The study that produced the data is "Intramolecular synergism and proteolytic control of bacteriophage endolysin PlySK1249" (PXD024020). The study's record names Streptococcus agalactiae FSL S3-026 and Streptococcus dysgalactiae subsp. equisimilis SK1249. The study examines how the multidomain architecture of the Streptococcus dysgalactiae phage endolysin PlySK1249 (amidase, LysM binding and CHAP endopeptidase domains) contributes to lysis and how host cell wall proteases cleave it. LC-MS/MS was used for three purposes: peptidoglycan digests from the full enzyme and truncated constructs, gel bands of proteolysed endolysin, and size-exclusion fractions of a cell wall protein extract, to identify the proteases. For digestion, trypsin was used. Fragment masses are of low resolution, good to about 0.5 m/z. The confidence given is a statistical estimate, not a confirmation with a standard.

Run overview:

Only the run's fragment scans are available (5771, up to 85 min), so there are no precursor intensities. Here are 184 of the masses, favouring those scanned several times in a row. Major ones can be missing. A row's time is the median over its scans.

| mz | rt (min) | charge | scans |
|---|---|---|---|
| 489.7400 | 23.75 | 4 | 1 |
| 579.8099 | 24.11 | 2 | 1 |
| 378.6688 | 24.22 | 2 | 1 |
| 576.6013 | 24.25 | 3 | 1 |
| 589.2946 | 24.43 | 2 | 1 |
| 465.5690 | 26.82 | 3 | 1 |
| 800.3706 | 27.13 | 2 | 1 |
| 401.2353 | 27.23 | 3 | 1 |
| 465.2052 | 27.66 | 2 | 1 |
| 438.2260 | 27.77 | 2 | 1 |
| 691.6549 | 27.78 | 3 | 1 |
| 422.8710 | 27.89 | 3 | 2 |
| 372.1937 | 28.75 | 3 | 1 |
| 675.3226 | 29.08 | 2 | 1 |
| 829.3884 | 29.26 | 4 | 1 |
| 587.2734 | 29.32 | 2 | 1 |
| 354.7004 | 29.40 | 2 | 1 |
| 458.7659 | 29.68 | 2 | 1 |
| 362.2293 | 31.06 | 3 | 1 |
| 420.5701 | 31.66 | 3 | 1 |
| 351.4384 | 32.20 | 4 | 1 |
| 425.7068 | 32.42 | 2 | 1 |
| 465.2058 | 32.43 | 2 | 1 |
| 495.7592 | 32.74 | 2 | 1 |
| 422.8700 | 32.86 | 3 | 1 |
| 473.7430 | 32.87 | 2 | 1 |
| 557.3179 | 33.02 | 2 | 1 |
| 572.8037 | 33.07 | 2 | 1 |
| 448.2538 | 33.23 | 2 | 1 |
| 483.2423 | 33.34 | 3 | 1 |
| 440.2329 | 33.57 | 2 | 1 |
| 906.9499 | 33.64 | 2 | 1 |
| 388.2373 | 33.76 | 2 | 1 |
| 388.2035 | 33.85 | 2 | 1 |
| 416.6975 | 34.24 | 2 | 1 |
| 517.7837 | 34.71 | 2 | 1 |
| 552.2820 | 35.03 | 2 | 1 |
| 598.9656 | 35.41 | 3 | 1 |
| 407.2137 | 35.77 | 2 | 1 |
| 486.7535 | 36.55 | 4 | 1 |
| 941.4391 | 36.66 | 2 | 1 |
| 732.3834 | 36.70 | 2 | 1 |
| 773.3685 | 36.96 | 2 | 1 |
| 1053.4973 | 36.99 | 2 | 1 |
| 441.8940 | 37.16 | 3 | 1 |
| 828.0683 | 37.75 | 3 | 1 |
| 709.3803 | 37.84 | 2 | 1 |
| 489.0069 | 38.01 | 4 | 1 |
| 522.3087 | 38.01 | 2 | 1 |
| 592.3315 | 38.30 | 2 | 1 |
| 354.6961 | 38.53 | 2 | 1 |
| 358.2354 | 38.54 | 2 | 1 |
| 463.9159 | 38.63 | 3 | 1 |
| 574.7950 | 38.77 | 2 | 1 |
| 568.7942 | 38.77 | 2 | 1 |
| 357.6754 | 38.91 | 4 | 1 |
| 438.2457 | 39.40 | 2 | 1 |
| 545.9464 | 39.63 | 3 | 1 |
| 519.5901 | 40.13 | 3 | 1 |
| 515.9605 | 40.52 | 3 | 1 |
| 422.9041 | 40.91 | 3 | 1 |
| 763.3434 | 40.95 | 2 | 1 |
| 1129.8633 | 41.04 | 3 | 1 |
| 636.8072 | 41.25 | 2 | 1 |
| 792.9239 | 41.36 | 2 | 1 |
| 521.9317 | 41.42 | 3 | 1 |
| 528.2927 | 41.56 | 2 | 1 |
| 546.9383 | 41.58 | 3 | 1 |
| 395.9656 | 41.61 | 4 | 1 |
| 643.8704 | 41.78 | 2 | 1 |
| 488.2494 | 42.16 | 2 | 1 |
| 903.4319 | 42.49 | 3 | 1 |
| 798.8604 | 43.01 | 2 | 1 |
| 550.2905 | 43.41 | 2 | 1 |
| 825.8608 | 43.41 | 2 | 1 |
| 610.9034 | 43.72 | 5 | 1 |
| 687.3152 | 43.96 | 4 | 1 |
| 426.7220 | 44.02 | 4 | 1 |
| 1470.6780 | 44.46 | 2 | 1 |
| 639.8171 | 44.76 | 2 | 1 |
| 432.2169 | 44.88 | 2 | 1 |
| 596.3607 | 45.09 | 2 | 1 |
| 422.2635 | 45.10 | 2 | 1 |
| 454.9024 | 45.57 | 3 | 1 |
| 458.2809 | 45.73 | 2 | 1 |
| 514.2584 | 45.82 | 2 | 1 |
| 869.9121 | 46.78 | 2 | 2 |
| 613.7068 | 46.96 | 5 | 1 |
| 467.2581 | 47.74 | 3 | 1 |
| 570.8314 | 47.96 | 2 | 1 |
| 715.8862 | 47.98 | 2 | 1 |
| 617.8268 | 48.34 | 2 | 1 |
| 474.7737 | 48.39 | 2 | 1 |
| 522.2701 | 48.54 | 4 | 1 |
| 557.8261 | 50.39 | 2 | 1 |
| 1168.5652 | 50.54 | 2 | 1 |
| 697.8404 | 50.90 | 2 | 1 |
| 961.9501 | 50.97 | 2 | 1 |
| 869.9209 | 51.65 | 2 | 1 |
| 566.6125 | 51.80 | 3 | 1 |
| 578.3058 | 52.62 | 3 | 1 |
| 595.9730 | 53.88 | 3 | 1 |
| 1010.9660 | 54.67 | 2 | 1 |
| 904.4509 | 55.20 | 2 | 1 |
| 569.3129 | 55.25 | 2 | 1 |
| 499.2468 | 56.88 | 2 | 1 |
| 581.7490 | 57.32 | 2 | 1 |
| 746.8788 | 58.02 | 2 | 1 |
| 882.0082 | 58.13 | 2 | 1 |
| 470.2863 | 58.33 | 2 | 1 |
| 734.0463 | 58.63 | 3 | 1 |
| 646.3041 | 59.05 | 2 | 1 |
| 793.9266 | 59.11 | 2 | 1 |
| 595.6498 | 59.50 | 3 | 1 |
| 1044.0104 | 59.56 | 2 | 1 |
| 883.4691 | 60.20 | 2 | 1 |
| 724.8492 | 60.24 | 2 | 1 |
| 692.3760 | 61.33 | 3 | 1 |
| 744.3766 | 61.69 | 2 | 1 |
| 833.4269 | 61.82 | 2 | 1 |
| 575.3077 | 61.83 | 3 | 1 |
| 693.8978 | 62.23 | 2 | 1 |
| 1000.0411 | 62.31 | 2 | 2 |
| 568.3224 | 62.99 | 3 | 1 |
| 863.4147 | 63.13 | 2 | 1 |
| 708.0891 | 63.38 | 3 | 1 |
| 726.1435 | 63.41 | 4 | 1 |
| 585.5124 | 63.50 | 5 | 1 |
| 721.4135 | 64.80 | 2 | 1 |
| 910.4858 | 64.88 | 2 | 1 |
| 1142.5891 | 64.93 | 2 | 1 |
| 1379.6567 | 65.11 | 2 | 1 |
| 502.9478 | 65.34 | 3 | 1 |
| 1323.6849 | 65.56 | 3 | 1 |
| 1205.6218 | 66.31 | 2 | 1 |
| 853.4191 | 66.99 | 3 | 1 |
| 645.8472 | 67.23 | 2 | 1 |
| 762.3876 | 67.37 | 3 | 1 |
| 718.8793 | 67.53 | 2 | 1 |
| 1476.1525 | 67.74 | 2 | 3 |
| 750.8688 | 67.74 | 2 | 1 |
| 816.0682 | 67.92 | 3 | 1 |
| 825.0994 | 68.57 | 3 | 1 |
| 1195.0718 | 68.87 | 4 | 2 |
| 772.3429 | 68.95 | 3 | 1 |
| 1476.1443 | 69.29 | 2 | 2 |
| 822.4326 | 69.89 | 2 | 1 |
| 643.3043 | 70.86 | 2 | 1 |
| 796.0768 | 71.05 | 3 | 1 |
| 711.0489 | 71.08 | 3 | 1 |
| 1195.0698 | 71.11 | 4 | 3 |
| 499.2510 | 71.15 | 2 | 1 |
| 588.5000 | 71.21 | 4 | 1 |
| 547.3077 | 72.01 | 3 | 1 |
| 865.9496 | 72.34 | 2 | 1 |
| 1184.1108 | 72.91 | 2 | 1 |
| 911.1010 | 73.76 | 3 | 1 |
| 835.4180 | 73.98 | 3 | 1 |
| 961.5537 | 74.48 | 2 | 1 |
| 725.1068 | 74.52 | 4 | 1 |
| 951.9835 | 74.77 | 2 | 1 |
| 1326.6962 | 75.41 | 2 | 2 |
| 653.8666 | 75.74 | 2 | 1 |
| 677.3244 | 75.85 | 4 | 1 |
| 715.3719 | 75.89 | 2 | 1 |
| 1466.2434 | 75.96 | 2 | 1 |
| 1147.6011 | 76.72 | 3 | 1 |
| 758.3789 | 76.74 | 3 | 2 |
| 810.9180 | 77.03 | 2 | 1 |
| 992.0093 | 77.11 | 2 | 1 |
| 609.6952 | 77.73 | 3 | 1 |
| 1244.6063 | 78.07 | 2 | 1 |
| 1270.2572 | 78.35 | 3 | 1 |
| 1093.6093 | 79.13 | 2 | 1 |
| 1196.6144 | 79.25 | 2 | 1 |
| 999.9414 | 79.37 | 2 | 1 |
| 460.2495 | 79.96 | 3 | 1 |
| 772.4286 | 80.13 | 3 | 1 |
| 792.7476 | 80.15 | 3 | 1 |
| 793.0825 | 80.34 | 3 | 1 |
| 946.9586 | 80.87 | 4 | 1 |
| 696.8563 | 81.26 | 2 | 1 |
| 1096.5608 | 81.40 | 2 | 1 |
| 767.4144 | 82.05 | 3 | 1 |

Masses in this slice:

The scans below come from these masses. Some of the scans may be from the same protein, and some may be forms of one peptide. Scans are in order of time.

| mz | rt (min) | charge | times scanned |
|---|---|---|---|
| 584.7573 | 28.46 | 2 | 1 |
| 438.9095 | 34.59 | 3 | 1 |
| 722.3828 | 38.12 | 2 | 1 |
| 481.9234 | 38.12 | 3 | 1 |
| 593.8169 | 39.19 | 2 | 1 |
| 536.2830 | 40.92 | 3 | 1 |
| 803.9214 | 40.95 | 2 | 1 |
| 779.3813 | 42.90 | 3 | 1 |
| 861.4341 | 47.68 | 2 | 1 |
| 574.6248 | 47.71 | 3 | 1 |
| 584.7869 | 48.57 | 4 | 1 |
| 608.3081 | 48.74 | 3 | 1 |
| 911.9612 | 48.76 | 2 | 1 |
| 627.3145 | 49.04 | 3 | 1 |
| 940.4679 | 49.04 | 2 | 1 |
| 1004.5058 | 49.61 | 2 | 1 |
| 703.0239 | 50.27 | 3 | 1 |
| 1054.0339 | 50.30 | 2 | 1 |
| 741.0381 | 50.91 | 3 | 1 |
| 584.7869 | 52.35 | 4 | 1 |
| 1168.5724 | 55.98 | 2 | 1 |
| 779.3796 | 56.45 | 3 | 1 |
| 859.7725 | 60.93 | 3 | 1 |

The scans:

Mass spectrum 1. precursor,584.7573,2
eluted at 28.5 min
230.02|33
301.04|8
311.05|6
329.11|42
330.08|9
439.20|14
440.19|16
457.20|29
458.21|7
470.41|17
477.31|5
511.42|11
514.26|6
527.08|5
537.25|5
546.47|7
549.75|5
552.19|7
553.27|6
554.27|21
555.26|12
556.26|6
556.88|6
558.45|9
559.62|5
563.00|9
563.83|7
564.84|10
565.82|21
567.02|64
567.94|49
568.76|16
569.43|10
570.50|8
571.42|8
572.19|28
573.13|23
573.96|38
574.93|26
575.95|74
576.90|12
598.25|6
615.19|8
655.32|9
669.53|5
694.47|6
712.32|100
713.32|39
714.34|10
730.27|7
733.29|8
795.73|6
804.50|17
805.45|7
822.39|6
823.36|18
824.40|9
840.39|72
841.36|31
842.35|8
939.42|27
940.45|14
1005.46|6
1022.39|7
Ion assignments: 554.27 -> y4; 655.32 -> y5 +T; 712.32 -> y6 +G; 840.39 -> y7 +Q; 939.42 -> y8 +V; 470.41 -> y8++; 230.02 -> b2 +DN; 329.11 -> b3 +V; 457.20 -> b4 +Q; 514.26 -> b5 +G; 615.19 -> b6 +T; 730.27 -> b7 +D; 1022.39 -> b9 +YE; 537.25 -> y4-NH3; 822.39 -> y7-H2O; 823.36 -> y7-NH3; 311.05 -> b3-H2O; 440.19 -> b4-NH3; 598.25 -> b6-NH3; 1005.46 -> b9-NH3; 301.04 -> a3; 439.20 -> y3 or b4-H2O; 575.95 -> parent-H2O++; 458.21 -> b4 iso1; 713.32 -> y6 iso1; 824.40 -> y7-NH3 iso1; 841.36 -> y7 iso1; 940.45 -> y8 iso1
Call: DNVQGTDYEK, probability 99%
From: Protein B (P09879)

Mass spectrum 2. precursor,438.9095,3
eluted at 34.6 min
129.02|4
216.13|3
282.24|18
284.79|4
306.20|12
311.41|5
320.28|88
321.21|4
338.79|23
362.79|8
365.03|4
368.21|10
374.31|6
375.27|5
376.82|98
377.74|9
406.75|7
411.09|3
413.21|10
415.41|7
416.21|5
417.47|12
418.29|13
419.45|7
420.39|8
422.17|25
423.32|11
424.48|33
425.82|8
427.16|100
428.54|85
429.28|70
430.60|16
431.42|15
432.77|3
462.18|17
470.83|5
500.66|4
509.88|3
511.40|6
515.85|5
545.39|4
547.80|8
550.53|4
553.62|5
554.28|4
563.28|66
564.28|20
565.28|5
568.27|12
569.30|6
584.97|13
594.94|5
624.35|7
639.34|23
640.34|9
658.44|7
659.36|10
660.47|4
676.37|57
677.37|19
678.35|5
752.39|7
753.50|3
Ion assignments: 462.18 -> y4; 563.28 -> y5 +T; 282.24 -> y5++; 676.37 -> y6 +I; 338.79 -> y6++; 374.31 -> y7++ +A; 568.27 -> b5; 639.34 -> b6 +A; 320.28 -> b6++; 752.39 -> b7 +I; 376.82 -> b7++; 427.16 -> b8++ +T; 470.83 -> b9++ +S; 659.36 -> y6-NH3; 422.17 -> b4-NH3; 418.29 -> b8-H2O++; 368.21 -> b7-NH3++ or b7-H2O++; 584.97 -> b11++ or y11-H2O++; 564.28 -> y5 iso1; 569.30 -> b5 iso1; 640.34 -> b6 iso1; 660.47 -> y6-NH3 iso1; 677.37 -> y6 iso1; 753.50 -> b7 iso1
Call: KPVNEAITSVEK, probability 90%
From: Protein B (P09879)

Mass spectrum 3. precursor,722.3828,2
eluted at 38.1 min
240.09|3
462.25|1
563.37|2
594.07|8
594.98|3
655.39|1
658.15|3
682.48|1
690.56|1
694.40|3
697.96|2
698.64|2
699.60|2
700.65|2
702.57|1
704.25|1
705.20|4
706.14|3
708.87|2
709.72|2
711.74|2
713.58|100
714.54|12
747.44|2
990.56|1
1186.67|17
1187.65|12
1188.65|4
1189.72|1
Ion assignments: 462.25 -> y4; 563.37 -> y5 +T; 1186.67 -> y11; 594.07 -> y11++; 658.15 -> y12++ +K; 240.09 -> b2-H2O; 713.58 -> parent-H2O++; 1187.65 -> y11 iso1
Call: EKPVNEAITSVEK, probability 90%
From: Protein B (P09879)

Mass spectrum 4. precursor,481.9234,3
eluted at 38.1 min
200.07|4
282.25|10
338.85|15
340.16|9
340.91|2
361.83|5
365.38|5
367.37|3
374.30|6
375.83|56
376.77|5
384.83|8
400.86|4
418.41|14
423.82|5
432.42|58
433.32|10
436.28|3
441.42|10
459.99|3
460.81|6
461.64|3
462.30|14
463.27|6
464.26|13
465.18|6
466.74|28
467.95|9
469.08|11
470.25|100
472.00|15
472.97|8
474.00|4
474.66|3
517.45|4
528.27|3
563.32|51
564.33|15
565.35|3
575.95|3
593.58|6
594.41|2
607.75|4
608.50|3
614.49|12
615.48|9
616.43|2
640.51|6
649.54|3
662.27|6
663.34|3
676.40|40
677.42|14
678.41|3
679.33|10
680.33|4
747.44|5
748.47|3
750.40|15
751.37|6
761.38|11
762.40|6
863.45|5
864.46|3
Compared with scan 2, this peptide measures about 129.04 Da heavier. Recurring here: scan 2's y4, y5, y5++, y6, y6++ and y7++. Shifted by that mass, divided by the ion's charge: scan 2's b6++ to 384.83 (b7++ here), b7++ to 441.42 (b8++ here).
Ion assignments: 462.30 -> y4; 563.32 -> y5 +T; 282.25 -> y5++; 676.40 -> y6 +I; 338.85 -> y6++; 747.44 -> y7 +A; 374.30 -> y7++; 384.83 -> b7++; 441.42 -> b8++ +I; 436.28 -> b4-H2O; 679.33 -> b6-H2O; 340.16 -> b6-H2O++; 750.40 -> b7-H2O; 375.83 -> b7-H2O++; 432.42 -> b8-H2O++; 564.33 -> y5 iso1; 677.42 -> y6 iso1; 680.33 -> b6-H2O iso1; 748.47 -> y7 iso1
Call: EKPVNEAITSVEK, probability 90%
From: Protein B (P09879)

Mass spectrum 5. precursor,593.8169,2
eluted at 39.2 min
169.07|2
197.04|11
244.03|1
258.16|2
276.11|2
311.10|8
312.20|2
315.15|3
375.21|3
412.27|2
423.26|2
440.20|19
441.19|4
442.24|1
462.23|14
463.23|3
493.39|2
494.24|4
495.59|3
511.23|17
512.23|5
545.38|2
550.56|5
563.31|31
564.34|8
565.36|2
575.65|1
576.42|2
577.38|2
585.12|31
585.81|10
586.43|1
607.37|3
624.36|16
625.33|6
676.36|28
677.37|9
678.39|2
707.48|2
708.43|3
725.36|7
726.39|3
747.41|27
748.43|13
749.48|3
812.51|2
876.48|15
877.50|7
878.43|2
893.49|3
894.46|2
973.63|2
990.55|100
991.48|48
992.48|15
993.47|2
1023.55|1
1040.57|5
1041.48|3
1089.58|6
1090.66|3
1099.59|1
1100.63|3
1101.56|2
Compared with scan 2, this peptide measures about 128.09 Da lighter. Recurring here: scan 2's y4, y5 and y6. Shifted by that mass: that scan's b5 to 440.20 (b4 here), b6 to 511.23 (b5 here), b7 to 624.36 (b6 here).
Ion assignments: 276.11 -> y2 +EK; 375.21 -> y3 +V; 462.23 -> y4 +S; 563.31 -> y5 +T; 676.36 -> y6 +I; 747.41 -> y7 +A; 876.48 -> y8 +E; 990.55 -> y9 +N; 1089.58 -> y10 +V; 197.04 -> b2 +PV; 311.10 -> b3 +N; 440.20 -> b4 +E; 511.23 -> b5 +A; 624.36 -> b6 +I; 725.36 -> b7 +T; 1040.57 -> b10 +SVE; 494.24 -> b5-NH3; 607.37 -> b6-NH3; 707.48 -> b7-H2O; 708.43 -> b7-NH3; 893.49 -> b9-H2O; 169.07 -> a2; 585.12 -> parent-H2O++; 585.81 -> parent-NH3++; 441.19 -> b4 iso1; 463.23 -> y4 iso1; 512.23 -> b5 iso1; 564.34 -> y5 iso1; 625.33 -> b6 iso1; 677.37 -> y6 iso1; 726.39 -> b7 iso1; 748.43 -> y7 iso1; 877.50 -> y8 iso1; 991.48 -> y9 iso1; 1041.48 -> b10 iso1; 1090.66 -> y10 iso1
Call: PVNEAITSVEK, probability 99%
From: Protein B (P09879)

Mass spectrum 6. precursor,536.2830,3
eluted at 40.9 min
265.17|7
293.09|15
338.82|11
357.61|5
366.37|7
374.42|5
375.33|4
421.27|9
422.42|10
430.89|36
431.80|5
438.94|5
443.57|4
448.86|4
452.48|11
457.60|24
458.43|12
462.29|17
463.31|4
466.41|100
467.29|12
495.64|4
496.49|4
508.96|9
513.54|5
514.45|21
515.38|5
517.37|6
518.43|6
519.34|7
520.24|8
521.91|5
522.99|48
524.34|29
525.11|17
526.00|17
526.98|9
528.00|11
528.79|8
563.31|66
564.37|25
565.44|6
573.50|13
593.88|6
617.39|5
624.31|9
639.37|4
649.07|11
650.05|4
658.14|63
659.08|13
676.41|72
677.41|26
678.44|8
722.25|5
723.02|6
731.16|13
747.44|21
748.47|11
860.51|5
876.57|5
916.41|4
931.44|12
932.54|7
Against scan 3, the neutral mass is about 163.08 Da heavier. Shared peaks include that scan's y4, y5, y11++ and y12++.
Ion assignments: 462.29 -> y4; 563.31 -> y5 +T; 676.41 -> y6 +I; 338.82 -> y6++; 747.44 -> y7 +A; 374.42 -> y7++; 876.57 -> y8 +E; 593.88 -> y11++ +PVN; 658.14 -> y12++ +K; 293.09 -> b2 +YE; 421.27 -> b3 +K; 617.39 -> b5 +PV; 860.51 -> b7 +NE; 430.89 -> b7++; 931.44 -> b8 +A; 466.41 -> b8++; 522.99 -> b9++ +I; 573.50 -> b10++ +T; 731.16 -> b13++ +SVE; 265.17 -> a2; 463.31 -> y4 iso1; 564.37 -> y5 iso1; 677.41 -> y6 iso1; 748.47 -> y7 iso1; 932.54 -> b8 iso1
Call: YEKPVNEAITSVEK, probability 99%
From: Protein B (P09879)

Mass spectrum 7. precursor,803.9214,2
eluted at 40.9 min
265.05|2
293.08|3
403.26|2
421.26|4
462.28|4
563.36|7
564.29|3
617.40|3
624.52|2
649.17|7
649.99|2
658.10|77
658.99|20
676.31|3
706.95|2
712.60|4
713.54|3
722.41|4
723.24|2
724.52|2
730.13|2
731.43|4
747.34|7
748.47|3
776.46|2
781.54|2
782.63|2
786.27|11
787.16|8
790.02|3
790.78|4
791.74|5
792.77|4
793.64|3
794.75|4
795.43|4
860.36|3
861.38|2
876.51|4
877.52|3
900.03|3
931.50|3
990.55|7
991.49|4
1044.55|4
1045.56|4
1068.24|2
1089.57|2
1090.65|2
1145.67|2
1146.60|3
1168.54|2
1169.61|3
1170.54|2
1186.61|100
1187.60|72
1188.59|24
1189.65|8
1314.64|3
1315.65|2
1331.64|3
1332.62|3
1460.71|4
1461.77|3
The same neutral mass as scan 6, in a different charge state and at about the same time. Shared peaks include that scan's b5, b7, b8, y4, y5, y6, y8 and y12++.
Ion assignments: 462.28 -> y4; 563.36 -> y5 +T; 676.31 -> y6 +I; 876.51 -> y8 +EA; 990.55 -> y9 +N; 1089.57 -> y10 +V; 1186.61 -> y11 +P; 658.10 -> y12++ +K; 293.08 -> b2 +YE; 421.26 -> b3 +K; 617.40 -> b5 +PV; 731.43 -> b6 +N; 860.36 -> b7 +E; 931.50 -> b8 +A; 1044.55 -> b9 +I; 1145.67 -> b10 +T; 1331.64 -> b12 +SV; 1460.71 -> b13 +E; 1169.61 -> y11-NH3; 403.26 -> b3-H2O; 1314.64 -> b12-NH3; 564.29 -> y5 iso1; 861.38 -> b7 iso1; 991.49 -> y9 iso1; 1045.56 -> b9 iso1; 1170.54 -> y11-NH3 iso1; 1187.60 -> y11 iso1; 1315.65 -> b12-NH3 iso1; 1461.77 -> b13 iso1
Call: YEKPVNEAITSVEK, probability 99%
From: Protein B (P09879)

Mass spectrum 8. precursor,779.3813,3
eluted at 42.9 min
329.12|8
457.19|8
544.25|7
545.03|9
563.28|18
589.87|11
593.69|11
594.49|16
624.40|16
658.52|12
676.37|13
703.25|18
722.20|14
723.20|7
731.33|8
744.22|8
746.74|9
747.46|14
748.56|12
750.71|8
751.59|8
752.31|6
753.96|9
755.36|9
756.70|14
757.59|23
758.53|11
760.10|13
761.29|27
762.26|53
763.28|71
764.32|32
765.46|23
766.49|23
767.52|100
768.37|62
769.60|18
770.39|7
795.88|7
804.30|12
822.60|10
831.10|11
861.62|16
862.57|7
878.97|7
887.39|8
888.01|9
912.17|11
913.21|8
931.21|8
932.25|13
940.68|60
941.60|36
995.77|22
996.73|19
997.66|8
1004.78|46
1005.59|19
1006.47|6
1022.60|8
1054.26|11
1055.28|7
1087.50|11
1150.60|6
Against scan 7, the neutral mass is about 729.29 Da heavier. Shared peaks include scan 7's y5 and y6. Moved by the same mass: that scan's b3 to 1150.60 (b10 here).
Ion assignments: 563.28 -> y5; 676.37 -> y6 +I; 747.46 -> y7 +A; 593.69 -> y11++; 804.30 -> y14++ +YEK; 861.62 -> y15++ +D; 912.17 -> y16++ +T; 940.68 -> y17++ +G; 1004.78 -> y18++ +Q; 1054.26 -> y19++ +V; 703.25 -> y19+++; 329.12 -> b3 +DNV; 457.19 -> b4 +Q; 1150.60 -> b10; 624.40 -> b11++ +P; 731.33 -> b13++ +VN; 831.10 -> b15++ +EA; 887.39 -> b16++ +I
Call: DNVQGTDYEKPVNEAITSVEK, probability 99%
From: Protein B (P09879)

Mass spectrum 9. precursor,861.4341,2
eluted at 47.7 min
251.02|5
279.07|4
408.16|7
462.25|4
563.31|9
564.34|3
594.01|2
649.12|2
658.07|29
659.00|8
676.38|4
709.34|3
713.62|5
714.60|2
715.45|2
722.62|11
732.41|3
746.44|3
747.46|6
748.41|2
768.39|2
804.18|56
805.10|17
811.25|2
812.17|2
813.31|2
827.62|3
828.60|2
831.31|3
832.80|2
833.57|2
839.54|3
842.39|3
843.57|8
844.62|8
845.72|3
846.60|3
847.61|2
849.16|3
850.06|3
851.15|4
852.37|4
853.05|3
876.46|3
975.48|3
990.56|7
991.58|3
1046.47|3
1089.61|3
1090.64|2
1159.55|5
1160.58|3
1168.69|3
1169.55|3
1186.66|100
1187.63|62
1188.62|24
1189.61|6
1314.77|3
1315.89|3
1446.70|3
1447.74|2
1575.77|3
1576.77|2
Compared with scan 7, this peptide measures about 115.03 Da heavier. The peaks in common include that scan's y4, y5, y6, y8, y9, y10, y11 and y12++. Shifted by that mass: scan 7's b2 to 408.16 (b3 here), b5 to 732.41 (b6 here), b7 to 975.48 (b8 here), b8 to 1046.47 (b9 here), b9 to 1159.55 (b10 here).
Ion assignments: 462.25 -> y4; 563.31 -> y5 +T; 676.38 -> y6 +I; 747.46 -> y7 +A; 876.46 -> y8 +E; 990.56 -> y9 +N; 1089.61 -> y10 +V; 1186.66 -> y11 +P; 1314.77 -> y12 +K; 658.07 -> y12++; 722.62 -> y13++ +E; 804.18 -> y14++ +Y; 279.07 -> b2 +DY; 408.16 -> b3 +E; 732.41 -> b6 +KPV; 975.48 -> b8 +NE; 1046.47 -> b9 +A; 1159.55 -> b10 +I; 1446.70 -> b13 +TSV; 1575.77 -> b14 +E; 1168.69 -> y11-H2O; 1169.55 -> y11-NH3; 251.02 -> a2; 564.34 -> y5 iso1; 748.41 -> y7 iso1; 991.58 -> y9 iso1; 1090.64 -> y10 iso1; 1160.58 -> b10 iso1; 1187.63 -> y11 iso1; 1315.89 -> y12 iso1; 1447.74 -> b13 iso1; 1576.77 -> b14 iso1
Call: DYEKPVNEAITSVEK, probability 99%
From: Protein B (P09879)

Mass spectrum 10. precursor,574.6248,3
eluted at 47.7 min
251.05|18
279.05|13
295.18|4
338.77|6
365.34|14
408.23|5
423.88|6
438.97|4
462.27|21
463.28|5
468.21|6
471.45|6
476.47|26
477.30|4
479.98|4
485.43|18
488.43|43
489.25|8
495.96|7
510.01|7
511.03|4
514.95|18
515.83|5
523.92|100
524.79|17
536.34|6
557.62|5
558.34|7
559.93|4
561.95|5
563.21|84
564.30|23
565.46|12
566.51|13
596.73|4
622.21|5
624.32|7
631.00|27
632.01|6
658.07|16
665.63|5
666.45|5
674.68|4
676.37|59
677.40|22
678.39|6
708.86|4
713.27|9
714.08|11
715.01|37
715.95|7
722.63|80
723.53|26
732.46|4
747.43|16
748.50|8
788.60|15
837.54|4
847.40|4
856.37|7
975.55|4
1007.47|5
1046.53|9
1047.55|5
The same neutral mass as scan 9, in a different charge state and at about the same time. Recurring here: that scan's b8, b9, y4, y5, y6, y7, y12++ and y13++.
Ion assignments: 462.27 -> y4; 563.21 -> y5 +T; 676.37 -> y6 +I; 338.77 -> y6++; 747.43 -> y7 +A; 495.96 -> y9++ +NE; 658.07 -> y12++ +KPV; 722.63 -> y13++ +E; 279.05 -> b2 +DY; 408.23 -> b3 +E; 732.46 -> b6 +KPV; 423.88 -> b7++ +N; 975.55 -> b8 +E; 488.43 -> b8++; 1046.53 -> b9 +A; 523.92 -> b9++; 631.00 -> b11++ +IT; 788.60 -> b14++ +SVE; 365.34 -> y7-H2O++; 514.95 -> b9-H2O++; 715.01 -> b13-H2O++; 251.05 -> a2; 463.28 -> y4 iso1; 564.30 -> y5 iso1; 677.40 -> y6 iso1; 748.50 -> y7 iso1; 1047.55 -> b9 iso1
Call: DYEKPVNEAITSVEK, probability 99%
From: Protein B (P09879)

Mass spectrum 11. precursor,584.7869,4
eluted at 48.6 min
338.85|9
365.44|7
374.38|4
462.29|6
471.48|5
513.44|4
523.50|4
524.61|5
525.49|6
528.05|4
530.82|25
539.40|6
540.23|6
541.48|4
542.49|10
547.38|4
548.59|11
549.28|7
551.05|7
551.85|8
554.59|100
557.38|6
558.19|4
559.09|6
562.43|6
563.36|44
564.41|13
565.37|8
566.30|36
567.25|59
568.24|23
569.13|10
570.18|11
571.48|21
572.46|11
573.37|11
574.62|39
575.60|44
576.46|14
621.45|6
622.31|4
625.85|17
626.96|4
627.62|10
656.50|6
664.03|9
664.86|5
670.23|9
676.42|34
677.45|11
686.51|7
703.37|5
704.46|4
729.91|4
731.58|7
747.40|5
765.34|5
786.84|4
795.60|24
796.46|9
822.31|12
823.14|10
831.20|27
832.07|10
Same neutral mass as scan 8, in a different charge state, but 6 min later. The peaks in common include that scan's b15++, y5, y6 and y7.
Ion assignments: 462.29 -> y4; 563.36 -> y5 +T; 676.42 -> y6 +I; 338.85 -> y6++; 747.40 -> y7 +A; 574.62 -> y15+++; 627.62 -> y17+++ +GT; 670.23 -> y18+++ +Q; 575.60 -> b10++; 831.20 -> b15++; 564.41 -> y5 iso1; 677.45 -> y6 iso1
Call: DNVQGTDYEKPVNEAITSVEK, probability 99%
From: Protein B (P09879)

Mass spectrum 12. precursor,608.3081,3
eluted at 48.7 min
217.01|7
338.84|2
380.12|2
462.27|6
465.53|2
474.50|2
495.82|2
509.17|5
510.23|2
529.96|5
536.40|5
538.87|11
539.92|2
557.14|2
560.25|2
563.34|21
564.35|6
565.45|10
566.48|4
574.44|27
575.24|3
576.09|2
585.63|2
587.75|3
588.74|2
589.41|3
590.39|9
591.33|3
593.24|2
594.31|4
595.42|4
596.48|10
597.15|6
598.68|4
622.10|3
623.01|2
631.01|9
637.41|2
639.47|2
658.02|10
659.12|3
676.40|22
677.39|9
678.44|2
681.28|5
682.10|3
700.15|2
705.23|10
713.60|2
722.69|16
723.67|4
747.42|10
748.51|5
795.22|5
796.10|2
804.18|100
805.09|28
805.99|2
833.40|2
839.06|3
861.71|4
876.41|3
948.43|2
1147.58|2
Against scan 9, this peptide measures about 101.05 Da heavier. The peaks in common include that scan's y4, y5, y6, y7, y8, y12++, y13++ and y14++. Shifted by that mass: scan 9's b2 to 380.12 (b3 here), b3 to 509.17 (b4 here), b6 to 833.40 (b7 here), b9 to 1147.58 (b10 here).
Ion assignments: 462.27 -> y4; 563.34 -> y5 +T; 676.40 -> y6 +I; 747.42 -> y7 +A; 876.41 -> y8 +E; 495.82 -> y9++ +N; 658.02 -> y12++ +KPV; 722.69 -> y13++ +E; 804.18 -> y14++ +Y; 217.01 -> b2 +TD; 380.12 -> b3 +Y; 509.17 -> b4 +E; 637.41 -> b5 +K; 833.40 -> b7 +PV; 538.87 -> b9++ +NE; 1147.58 -> b10 +A; 574.44 -> b10++; 631.01 -> b11++ +I; 681.28 -> b12++ +T; 839.06 -> b15++ +SVE; 565.45 -> b10-H2O++; 510.23 -> b4 iso1; 564.35 -> y5 iso1; 677.39 -> y6 iso1; 748.51 -> y7 iso1
Call: TDYEKPVNEAITSVEK, probability 99%
From: Protein B (P09879)

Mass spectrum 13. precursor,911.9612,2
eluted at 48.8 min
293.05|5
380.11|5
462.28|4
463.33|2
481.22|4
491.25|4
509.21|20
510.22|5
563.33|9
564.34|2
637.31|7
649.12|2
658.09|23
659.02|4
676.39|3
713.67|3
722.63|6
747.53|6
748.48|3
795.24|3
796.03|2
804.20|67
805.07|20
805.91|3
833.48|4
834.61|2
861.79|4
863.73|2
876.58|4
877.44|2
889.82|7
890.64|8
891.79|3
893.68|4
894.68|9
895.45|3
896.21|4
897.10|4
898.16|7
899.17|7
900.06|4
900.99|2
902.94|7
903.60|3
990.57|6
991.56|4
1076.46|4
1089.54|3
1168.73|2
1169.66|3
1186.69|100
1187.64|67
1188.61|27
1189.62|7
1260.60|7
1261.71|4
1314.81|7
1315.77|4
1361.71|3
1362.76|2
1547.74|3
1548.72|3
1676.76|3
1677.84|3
The same neutral mass as scan 12, in a different charge state and at about the same time. Recurring here: that scan's b7, y4, y5, y6, y7, y8, y12++ and y14++.
Ion assignments: 462.28 -> y4; 563.33 -> y5 +T; 676.39 -> y6 +I; 747.53 -> y7 +A; 876.58 -> y8 +E; 990.57 -> y9 +N; 1089.54 -> y10 +V; 1186.69 -> y11 +P; 1314.81 -> y12 +K; 658.09 -> y12++; 804.20 -> y14++ +YE; 380.11 -> b3 +TDY; 509.21 -> b4 +E; 637.31 -> b5 +K; 833.48 -> b7 +PV; 1076.46 -> b9 +NE; 1260.60 -> b11 +AI; 1361.71 -> b12 +T; 1547.74 -> b14 +SV; 1676.76 -> b15 +E; 1168.73 -> y11-H2O; 1169.66 -> y11-NH3; 491.25 -> b4-H2O; 481.22 -> a4; 902.94 -> parent-H2O++; 510.22 -> b4 iso1; 564.34 -> y5 iso1; 748.48 -> y7 iso1; 834.61 -> b7 iso1; 877.44 -> y8 iso1; 991.56 -> y9 iso1; 1187.64 -> y11 iso1; 1261.71 -> b11 iso1; 1315.77 -> y12 iso1; 1362.76 -> b12 iso1; 1548.72 -> b14 iso1; 1677.84 -> b15 iso1
Call: TDYEKPVNEAITSVEK, probability 99%
From: Protein B (P09879)

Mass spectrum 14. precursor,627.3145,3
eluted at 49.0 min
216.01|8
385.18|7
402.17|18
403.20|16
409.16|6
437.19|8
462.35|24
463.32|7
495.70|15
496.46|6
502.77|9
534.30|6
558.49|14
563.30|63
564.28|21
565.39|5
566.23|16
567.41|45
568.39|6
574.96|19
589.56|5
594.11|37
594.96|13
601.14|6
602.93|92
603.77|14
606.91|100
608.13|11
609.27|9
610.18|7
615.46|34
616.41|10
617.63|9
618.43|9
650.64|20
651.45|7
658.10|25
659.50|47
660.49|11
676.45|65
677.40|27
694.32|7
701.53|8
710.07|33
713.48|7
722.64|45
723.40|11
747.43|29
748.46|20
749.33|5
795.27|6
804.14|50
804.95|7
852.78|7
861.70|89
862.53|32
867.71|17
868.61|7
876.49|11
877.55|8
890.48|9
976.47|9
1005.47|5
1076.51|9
Relative to scan 13, this peptide measures about 57.01 Da heavier. Recurring here: that scan's y4, y5, y6, y7, y8, y12++ and y14++. Moved by the same mass: scan 13's b3 to 437.19 (b4 here), b4 to 566.23 (b5 here), b5 to 694.32 (b6 here), b7 to 890.48 (b8 here).
Ion assignments: 462.35 -> y4; 563.30 -> y5 +T; 676.45 -> y6 +I; 747.43 -> y7 +A; 876.49 -> y8 +E; 495.70 -> y9++ +N; 594.11 -> y11++ +PV; 658.10 -> y12++ +K; 722.64 -> y13++ +E; 804.14 -> y14++ +Y; 861.70 -> y15++ +D; 574.96 -> y15+++; 437.19 -> b4; 566.23 -> b5 +E; 694.32 -> b6 +K; 890.48 -> b8 +PV; 502.77 -> b9++ +N; 567.41 -> b10++ +E; 602.93 -> b11++ +A; 659.50 -> b12++ +I; 710.07 -> b13++ +T; 867.71 -> b16++ +SVE; 713.48 -> y13-H2O++; 558.49 -> b10-H2O++; 409.16 -> a4; 463.32 -> y4 iso1; 564.28 -> y5 iso1; 677.40 -> y6 iso1
Call: GTDYEKPVNEAITSVEK, probability 99%
From: Protein B (P09879)

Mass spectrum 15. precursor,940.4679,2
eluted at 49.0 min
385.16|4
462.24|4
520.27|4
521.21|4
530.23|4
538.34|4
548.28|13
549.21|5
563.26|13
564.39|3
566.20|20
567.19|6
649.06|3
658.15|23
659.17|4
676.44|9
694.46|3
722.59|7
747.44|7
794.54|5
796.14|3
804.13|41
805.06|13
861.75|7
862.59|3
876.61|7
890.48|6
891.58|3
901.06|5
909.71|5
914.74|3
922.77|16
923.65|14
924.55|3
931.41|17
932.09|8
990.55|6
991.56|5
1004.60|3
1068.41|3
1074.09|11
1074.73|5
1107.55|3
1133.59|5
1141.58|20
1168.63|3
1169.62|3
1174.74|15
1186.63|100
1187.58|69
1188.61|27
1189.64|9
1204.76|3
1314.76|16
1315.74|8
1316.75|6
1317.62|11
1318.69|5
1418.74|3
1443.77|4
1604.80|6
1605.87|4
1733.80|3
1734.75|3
Same neutral mass as scan 14, at another charge and at about the same time. Recurring here: that scan's y4, y5, y6, y7, y8, y12++, y13++ and y14++.
Ion assignments: 462.24 -> y4; 563.26 -> y5 +T; 676.44 -> y6 +I; 747.44 -> y7 +A; 876.61 -> y8 +E; 990.55 -> y9 +N; 1186.63 -> y11 +PV; 1314.76 -> y12 +K; 658.15 -> y12++; 1443.77 -> y13 +E; 722.59 -> y13++; 804.13 -> y14++ +Y; 566.20 -> b5; 890.48 -> b8 +KPV; 1004.60 -> b9 +N; 1133.59 -> b10 +E; 1317.62 -> b12 +AI; 1418.74 -> b13 +T; 1604.80 -> b15 +SV; 1733.80 -> b16 +E; 1168.63 -> y11-H2O; 548.28 -> b5-H2O; 538.34 -> a5; 931.41 -> parent-H2O++; 564.39 -> y5 iso1; 567.19 -> b5 iso1; 891.58 -> b8 iso1; 991.56 -> y9 iso1; 1187.58 -> y11 iso1; 1315.74 -> y12 iso1; 1318.69 -> b12 iso1; 1605.87 -> b15 iso1; 1734.75 -> b16 iso1
Call: GTDYEKPVNEAITSVEK, probability 99%
From: Protein B (P09879)

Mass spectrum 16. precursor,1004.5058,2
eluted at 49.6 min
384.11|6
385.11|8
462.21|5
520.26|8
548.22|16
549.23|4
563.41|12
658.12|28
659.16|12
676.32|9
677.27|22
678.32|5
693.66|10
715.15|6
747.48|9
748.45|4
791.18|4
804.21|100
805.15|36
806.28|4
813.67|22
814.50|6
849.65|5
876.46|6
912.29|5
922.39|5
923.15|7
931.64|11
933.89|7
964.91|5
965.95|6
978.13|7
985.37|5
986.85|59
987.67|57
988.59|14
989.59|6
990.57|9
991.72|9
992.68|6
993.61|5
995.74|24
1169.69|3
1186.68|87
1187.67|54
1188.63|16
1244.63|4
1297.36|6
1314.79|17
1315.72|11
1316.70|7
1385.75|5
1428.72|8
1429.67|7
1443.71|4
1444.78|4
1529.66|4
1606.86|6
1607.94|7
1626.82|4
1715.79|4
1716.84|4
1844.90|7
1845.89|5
Compared with scan 14, this peptide measures about 128.08 Da heavier. The peaks in common include that scan's y4, y5, y7, y8, y12++ and y14++.
Ion assignments: 462.21 -> y4; 563.41 -> y5 +T; 747.48 -> y7 +AI; 876.46 -> y8 +E; 990.57 -> y9 +N; 1186.68 -> y11 +PV; 1314.79 -> y12 +K; 658.12 -> y12++; 1443.71 -> y13 +E; 1606.86 -> y14 +Y; 804.21 -> y14++; 1169.69 -> y11-NH3; 384.11 -> b4-H2O; 385.11 -> b4-NH3; 548.22 -> b5-NH3; 676.32 -> b6-H2O; 677.27 -> b6-NH3; 1244.63 -> b11-NH3; 1428.72 -> b13-NH3; 1529.66 -> b14-NH3; 1715.79 -> b16-NH3; 1844.90 -> b17-NH3; 931.64 -> b17++ or y17-H2O++; 995.74 -> parent-H2O++; 549.23 -> b5-NH3 iso1; 678.32 -> b6-NH3 iso1; 748.45 -> y7 iso1; 1187.67 -> y11 iso1; 1315.72 -> y12 iso1; 1429.67 -> b13-NH3 iso1; 1444.78 -> y13 iso1; 1607.94 -> y14 iso1; 1716.84 -> b16-NH3 iso1; 1845.89 -> b17-NH3 iso1
Call: QGTDYEKPVNEAITSVEK, probability 90%
From: Protein B (P09879)

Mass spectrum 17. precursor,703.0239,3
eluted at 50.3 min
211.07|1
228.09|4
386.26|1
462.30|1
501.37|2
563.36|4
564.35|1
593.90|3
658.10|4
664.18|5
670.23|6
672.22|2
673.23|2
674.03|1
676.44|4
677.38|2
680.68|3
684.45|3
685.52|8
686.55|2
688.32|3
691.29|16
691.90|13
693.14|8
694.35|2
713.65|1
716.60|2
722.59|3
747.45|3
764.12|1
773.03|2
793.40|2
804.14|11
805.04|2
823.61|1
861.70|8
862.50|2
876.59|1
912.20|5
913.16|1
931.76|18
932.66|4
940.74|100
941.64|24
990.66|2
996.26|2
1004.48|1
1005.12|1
Compared with scan 16, the neutral mass is about 99.05 Da heavier. Shared peaks include that scan's y5, y7, y9, y12++ and y14++.
Ion assignments: 563.36 -> y5; 676.44 -> y6 +I; 747.45 -> y7 +A; 990.66 -> y9 +NE; 593.90 -> y11++ +PV; 658.10 -> y12++ +K; 722.59 -> y13++ +E; 804.14 -> y14++ +Y; 861.70 -> y15++ +D; 912.20 -> y16++ +T; 940.74 -> y17++ +G; 670.23 -> y18+++ +Q; 228.09 -> b2 +VQ; 793.40 -> b7; 931.76 -> y17-H2O++; 564.35 -> y5 iso1; 677.38 -> y6 iso1
Call: VQGTDYEKPVNEAITSVEK, probability 99%
From: Protein B (P09879)

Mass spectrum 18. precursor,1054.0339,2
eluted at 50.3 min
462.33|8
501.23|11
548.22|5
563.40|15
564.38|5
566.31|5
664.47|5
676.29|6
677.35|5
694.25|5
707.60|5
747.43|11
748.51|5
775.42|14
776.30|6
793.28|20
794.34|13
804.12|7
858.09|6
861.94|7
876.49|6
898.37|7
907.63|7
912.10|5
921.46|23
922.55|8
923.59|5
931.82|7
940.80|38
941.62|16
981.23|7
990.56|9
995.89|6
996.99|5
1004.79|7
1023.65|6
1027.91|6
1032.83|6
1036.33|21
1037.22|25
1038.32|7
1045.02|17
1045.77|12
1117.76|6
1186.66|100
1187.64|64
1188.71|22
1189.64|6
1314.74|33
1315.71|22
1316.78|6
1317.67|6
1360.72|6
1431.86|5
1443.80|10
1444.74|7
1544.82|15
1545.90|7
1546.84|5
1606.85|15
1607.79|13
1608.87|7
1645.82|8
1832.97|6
The same neutral mass as scan 17, at another charge and at about the same time. The peaks in common include that scan's b7, y5, y6, y7, y9, y14++, y16++ and y17++.
Ion assignments: 462.33 -> y4; 563.40 -> y5 +T; 676.29 -> y6 +I; 747.43 -> y7 +A; 876.49 -> y8 +E; 990.56 -> y9 +N; 1186.66 -> y11 +PV; 1314.74 -> y12 +K; 1443.80 -> y13 +E; 1606.85 -> y14 +Y; 804.12 -> y14++; 912.10 -> y16++ +TD; 940.80 -> y17++ +G; 501.23 -> b5; 664.47 -> b6 +Y; 793.28 -> b7 +E; 921.46 -> b8 +K; 1360.72 -> b12; 1544.82 -> b14 +AI; 1645.82 -> b15 +T; 775.42 -> b7-H2O; 1045.02 -> parent-H2O++; 564.38 -> y5 iso1; 748.51 -> y7 iso1; 794.34 -> b7 iso1; 922.55 -> b8 iso1; 1187.64 -> y11 iso1; 1315.71 -> y12 iso1; 1444.74 -> y13 iso1; 1545.90 -> b14 iso1; 1607.79 -> y14 iso1
Call: VQGTDYEKPVNEAITSVEK, probability 99%
From: Protein B (P09879)

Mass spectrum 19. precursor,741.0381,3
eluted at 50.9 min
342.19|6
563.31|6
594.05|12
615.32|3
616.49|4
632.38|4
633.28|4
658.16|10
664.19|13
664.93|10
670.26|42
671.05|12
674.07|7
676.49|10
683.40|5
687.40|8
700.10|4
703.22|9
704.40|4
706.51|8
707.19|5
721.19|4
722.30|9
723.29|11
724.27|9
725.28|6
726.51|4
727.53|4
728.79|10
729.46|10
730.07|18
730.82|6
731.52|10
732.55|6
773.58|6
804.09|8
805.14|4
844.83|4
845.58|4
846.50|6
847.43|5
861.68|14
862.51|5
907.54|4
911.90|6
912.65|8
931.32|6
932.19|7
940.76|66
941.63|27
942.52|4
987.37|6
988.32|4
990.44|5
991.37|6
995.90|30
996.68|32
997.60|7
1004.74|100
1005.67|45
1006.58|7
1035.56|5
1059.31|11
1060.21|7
Compared with scan 18, the neutral mass is about 114.04 Da heavier. Shared peaks include scan 18's y5, y6, y9, y14++ and y17++. Shifted by that mass: that scan's b5 to 615.32 (b6 here), b8 to 1035.56 (b9 here).
Ion assignments: 563.31 -> y5; 676.49 -> y6 +I; 990.44 -> y9 +NEA; 594.05 -> y11++ +PV; 658.16 -> y12++ +K; 722.30 -> y13++ +E; 804.09 -> y14++ +Y; 861.68 -> y15++ +D; 940.76 -> y17++ +GT; 1004.74 -> y18++ +Q; 670.26 -> y18+++; 703.22 -> y19+++ +V; 342.19 -> b3 +NVQ; 615.32 -> b6 +GTD; 1035.56 -> b9 +YEK; 616.49 -> b11++ +PV; 773.58 -> b14++ +NEA; 728.79 -> b13-H2O++; 664.19 -> y18-H2O+++ or b12-H2O++
Call: NVQGTDYEKPVNEAITSVEK, probability 99%
From: Protein B (P09879)

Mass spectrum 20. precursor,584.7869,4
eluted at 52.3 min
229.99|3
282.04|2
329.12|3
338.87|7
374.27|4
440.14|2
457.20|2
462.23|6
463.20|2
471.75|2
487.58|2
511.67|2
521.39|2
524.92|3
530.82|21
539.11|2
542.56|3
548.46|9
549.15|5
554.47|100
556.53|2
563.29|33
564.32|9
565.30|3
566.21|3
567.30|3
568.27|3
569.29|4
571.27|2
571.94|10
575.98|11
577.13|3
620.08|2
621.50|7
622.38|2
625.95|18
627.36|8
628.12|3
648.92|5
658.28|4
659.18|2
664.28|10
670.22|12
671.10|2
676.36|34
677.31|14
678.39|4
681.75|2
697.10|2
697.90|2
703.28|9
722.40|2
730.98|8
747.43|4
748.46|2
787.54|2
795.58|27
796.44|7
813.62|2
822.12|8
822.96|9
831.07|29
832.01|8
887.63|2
Same precursor as scan 11, but 4 min later. Recurring here: scan 11's b10++, b15++, y4, y5, y6, y7, y17+++ and y18+++.
Ion assignments: 462.23 -> y4; 563.29 -> y5 +T; 676.36 -> y6 +I; 747.43 -> y7 +A; 627.36 -> y17+++; 670.22 -> y18+++ +Q; 703.28 -> y19+++ +V; 229.99 -> b2 +DN; 329.12 -> b3 +V; 457.20 -> b4 +Q; 575.98 -> b10++; 730.98 -> b13++ +PVN; 795.58 -> b14++ +E; 831.07 -> b15++ +A; 887.63 -> b16++ +I; 463.20 -> y4 iso1; 564.32 -> y5 iso1; 677.31 -> y6 iso1; 748.46 -> y7 iso1
Call: DNVQGTDYEKPVNEAITSVEK, probability 99%
From: Protein B (P09879)

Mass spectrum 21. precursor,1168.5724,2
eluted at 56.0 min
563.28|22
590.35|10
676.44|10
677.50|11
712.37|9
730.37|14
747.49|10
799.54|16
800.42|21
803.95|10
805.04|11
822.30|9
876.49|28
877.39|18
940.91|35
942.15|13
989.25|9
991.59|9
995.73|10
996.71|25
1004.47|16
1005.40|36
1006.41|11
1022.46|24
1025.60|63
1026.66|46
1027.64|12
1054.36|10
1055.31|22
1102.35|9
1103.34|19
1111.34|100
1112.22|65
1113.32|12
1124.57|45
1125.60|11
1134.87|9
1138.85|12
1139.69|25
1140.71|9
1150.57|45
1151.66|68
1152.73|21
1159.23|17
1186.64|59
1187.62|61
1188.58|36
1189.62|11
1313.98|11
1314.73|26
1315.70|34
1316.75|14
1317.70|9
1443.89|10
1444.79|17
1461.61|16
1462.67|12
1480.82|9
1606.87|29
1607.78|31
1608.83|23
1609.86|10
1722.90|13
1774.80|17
The same neutral mass as scan 8, at another charge, but 13 min later. The peaks in common include scan 8's b10, y5, y6, y7, y14++ and y17++.
Ion assignments: 563.28 -> y5; 676.44 -> y6 +I; 747.49 -> y7 +A; 876.49 -> y8 +E; 1186.64 -> y11 +PVN; 1314.73 -> y12 +K; 1443.89 -> y13 +E; 1606.87 -> y14 +Y; 803.95 -> y14++; 940.91 -> y17++ +GTD; 1111.34 -> y20++ +NVQ; 1022.46 -> b9; 1150.57 -> b10 +K; 712.37 -> b7-H2O; 1005.40 -> b9-NH3; 730.37 -> b7 or y7-NH3; 1004.47 -> b9-H2O or y18++; 877.39 -> y8 iso1; 1006.41 -> b9-NH3 iso1; 1607.78 -> y14 iso1
Call: DNVQGTDYEKPVNEAITSVEK, probability 99%
From: Protein B (P09879)

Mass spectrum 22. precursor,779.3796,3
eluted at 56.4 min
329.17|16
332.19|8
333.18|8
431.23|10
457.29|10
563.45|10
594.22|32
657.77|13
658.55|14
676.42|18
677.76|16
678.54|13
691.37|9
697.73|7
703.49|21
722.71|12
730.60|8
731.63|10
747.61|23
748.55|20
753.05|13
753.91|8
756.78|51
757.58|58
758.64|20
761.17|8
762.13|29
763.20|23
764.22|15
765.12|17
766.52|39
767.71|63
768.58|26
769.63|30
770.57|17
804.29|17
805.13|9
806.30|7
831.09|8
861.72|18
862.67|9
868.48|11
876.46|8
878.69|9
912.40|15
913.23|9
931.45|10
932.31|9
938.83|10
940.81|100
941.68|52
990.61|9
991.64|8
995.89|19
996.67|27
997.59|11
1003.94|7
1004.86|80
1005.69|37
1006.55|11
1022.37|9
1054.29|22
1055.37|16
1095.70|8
Same neutral mass as scan 11, in a different charge state, but 8 min later. Shared peaks include that scan's b15++, y5, y6 and y7.
Ion assignments: 563.45 -> y5; 676.42 -> y6 +I; 747.61 -> y7 +A; 876.46 -> y8 +E; 990.61 -> y9 +N; 594.22 -> y11++ +PV; 657.77 -> y12++ +K; 722.71 -> y13++ +E; 804.29 -> y14++ +Y; 861.72 -> y15++ +D; 912.40 -> y16++ +T; 940.81 -> y17++ +G; 1004.86 -> y18++ +Q; 1054.29 -> y19++ +V; 329.17 -> b3 +DNV; 457.29 -> b4 +Q; 1022.37 -> b9; 831.09 -> b15++; 1095.70 -> b20++
Call: DNVQGTDYEKPVNEAITSVEK, probability 99%
From: Protein B (P09879)

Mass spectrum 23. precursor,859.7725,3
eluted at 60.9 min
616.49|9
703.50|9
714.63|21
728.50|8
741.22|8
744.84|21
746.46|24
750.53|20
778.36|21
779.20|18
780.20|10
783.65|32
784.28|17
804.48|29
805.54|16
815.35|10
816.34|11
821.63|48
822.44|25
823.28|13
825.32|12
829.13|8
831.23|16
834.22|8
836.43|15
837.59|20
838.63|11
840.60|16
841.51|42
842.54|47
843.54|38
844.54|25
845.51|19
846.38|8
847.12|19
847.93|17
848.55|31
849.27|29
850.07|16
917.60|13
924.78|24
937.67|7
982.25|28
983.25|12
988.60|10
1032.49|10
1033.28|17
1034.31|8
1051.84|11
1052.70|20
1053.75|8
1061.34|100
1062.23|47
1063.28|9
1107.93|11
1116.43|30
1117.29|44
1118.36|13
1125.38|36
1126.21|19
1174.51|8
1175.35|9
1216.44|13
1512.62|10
Compared with scan 21, this peptide measures about 241.17 Da heavier. Shifted by that mass, divided by the ion's charge: that scan's y5 to 804.48 (y7 here), y6 to 917.60 (y8 here), y7 to 988.60 (y9 here), y14++ to 924.78 (y16++ here), y17++ to 1061.34 (y19++ here).
Ion assignments: 703.50 -> y6; 804.48 -> y7 +T; 917.60 -> y8 +I; 988.60 -> y9 +A; 714.63 -> y13++; 778.36 -> y14++ +K; 924.78 -> y16++ +YE; 982.25 -> y17++ +D; 1032.49 -> y18++ +T; 1061.34 -> y19++ +G; 1125.38 -> y20++ +Q; 1174.51 -> y21++ +V; 783.65 -> y21+++; 821.63 -> y22+++ +N; 831.23 -> b15++; 1216.44 -> b22++; 616.49 -> y5 or y11++; 805.54 -> y7 iso1
Call: DNVQGTDYEKPVNEAITSVEKLK, probability 99%
From: Protein B (P09879)

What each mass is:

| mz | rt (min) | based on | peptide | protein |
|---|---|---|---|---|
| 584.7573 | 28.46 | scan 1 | DNVQGTDYEK | Protein B (P09879) |
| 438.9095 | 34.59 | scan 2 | KPVNEAITSVEK | Protein B (P09879) |
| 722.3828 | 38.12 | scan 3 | EKPVNEAITSVEK | Protein B (P09879) |
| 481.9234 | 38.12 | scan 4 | EKPVNEAITSVEK | Protein B (P09879) |
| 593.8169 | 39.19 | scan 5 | PVNEAITSVEK | Protein B (P09879) |
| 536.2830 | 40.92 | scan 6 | YEKPVNEAITSVEK | Protein B (P09879) |
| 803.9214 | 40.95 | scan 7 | YEKPVNEAITSVEK | Protein B (P09879) |
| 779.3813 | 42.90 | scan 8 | DNVQGTDYEKPVNEAITSVEK | Protein B (P09879) |
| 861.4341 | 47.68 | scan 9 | DYEKPVNEAITSVEK | Protein B (P09879) |
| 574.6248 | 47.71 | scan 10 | DYEKPVNEAITSVEK | Protein B (P09879) |
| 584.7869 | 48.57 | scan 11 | DNVQGTDYEKPVNEAITSVEK | Protein B (P09879) |
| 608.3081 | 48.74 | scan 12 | TDYEKPVNEAITSVEK | Protein B (P09879) |
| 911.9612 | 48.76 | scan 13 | TDYEKPVNEAITSVEK | Protein B (P09879) |
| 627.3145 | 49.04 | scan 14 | GTDYEKPVNEAITSVEK | Protein B (P09879) |
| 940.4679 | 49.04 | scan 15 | GTDYEKPVNEAITSVEK | Protein B (P09879) |
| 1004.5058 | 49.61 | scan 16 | QGTDYEKPVNEAITSVEK | Protein B (P09879) |
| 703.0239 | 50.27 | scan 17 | VQGTDYEKPVNEAITSVEK | Protein B (P09879) |
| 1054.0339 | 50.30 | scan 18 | VQGTDYEKPVNEAITSVEK | Protein B (P09879) |
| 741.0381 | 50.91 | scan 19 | NVQGTDYEKPVNEAITSVEK | Protein B (P09879) |
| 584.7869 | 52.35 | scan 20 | DNVQGTDYEKPVNEAITSVEK | Protein B (P09879) |
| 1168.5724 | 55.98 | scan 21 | DNVQGTDYEKPVNEAITSVEK | Protein B (P09879) |
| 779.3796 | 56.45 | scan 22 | DNVQGTDYEKPVNEAITSVEK | Protein B (P09879) |
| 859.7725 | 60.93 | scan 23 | DNVQGTDYEKPVNEAITSVEKLK | Protein B (P09879) |

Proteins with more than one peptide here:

- Scans 1, 2, 3, 4, 5, 6, 7, 8, 9, 10, 11, 12, 13, 14, 15, 16, 17, 18, 19, 20, 21, 22 and 23: 13 peptides of Protein B (P09879). These scans cover residues 37-59 of its 226 residues.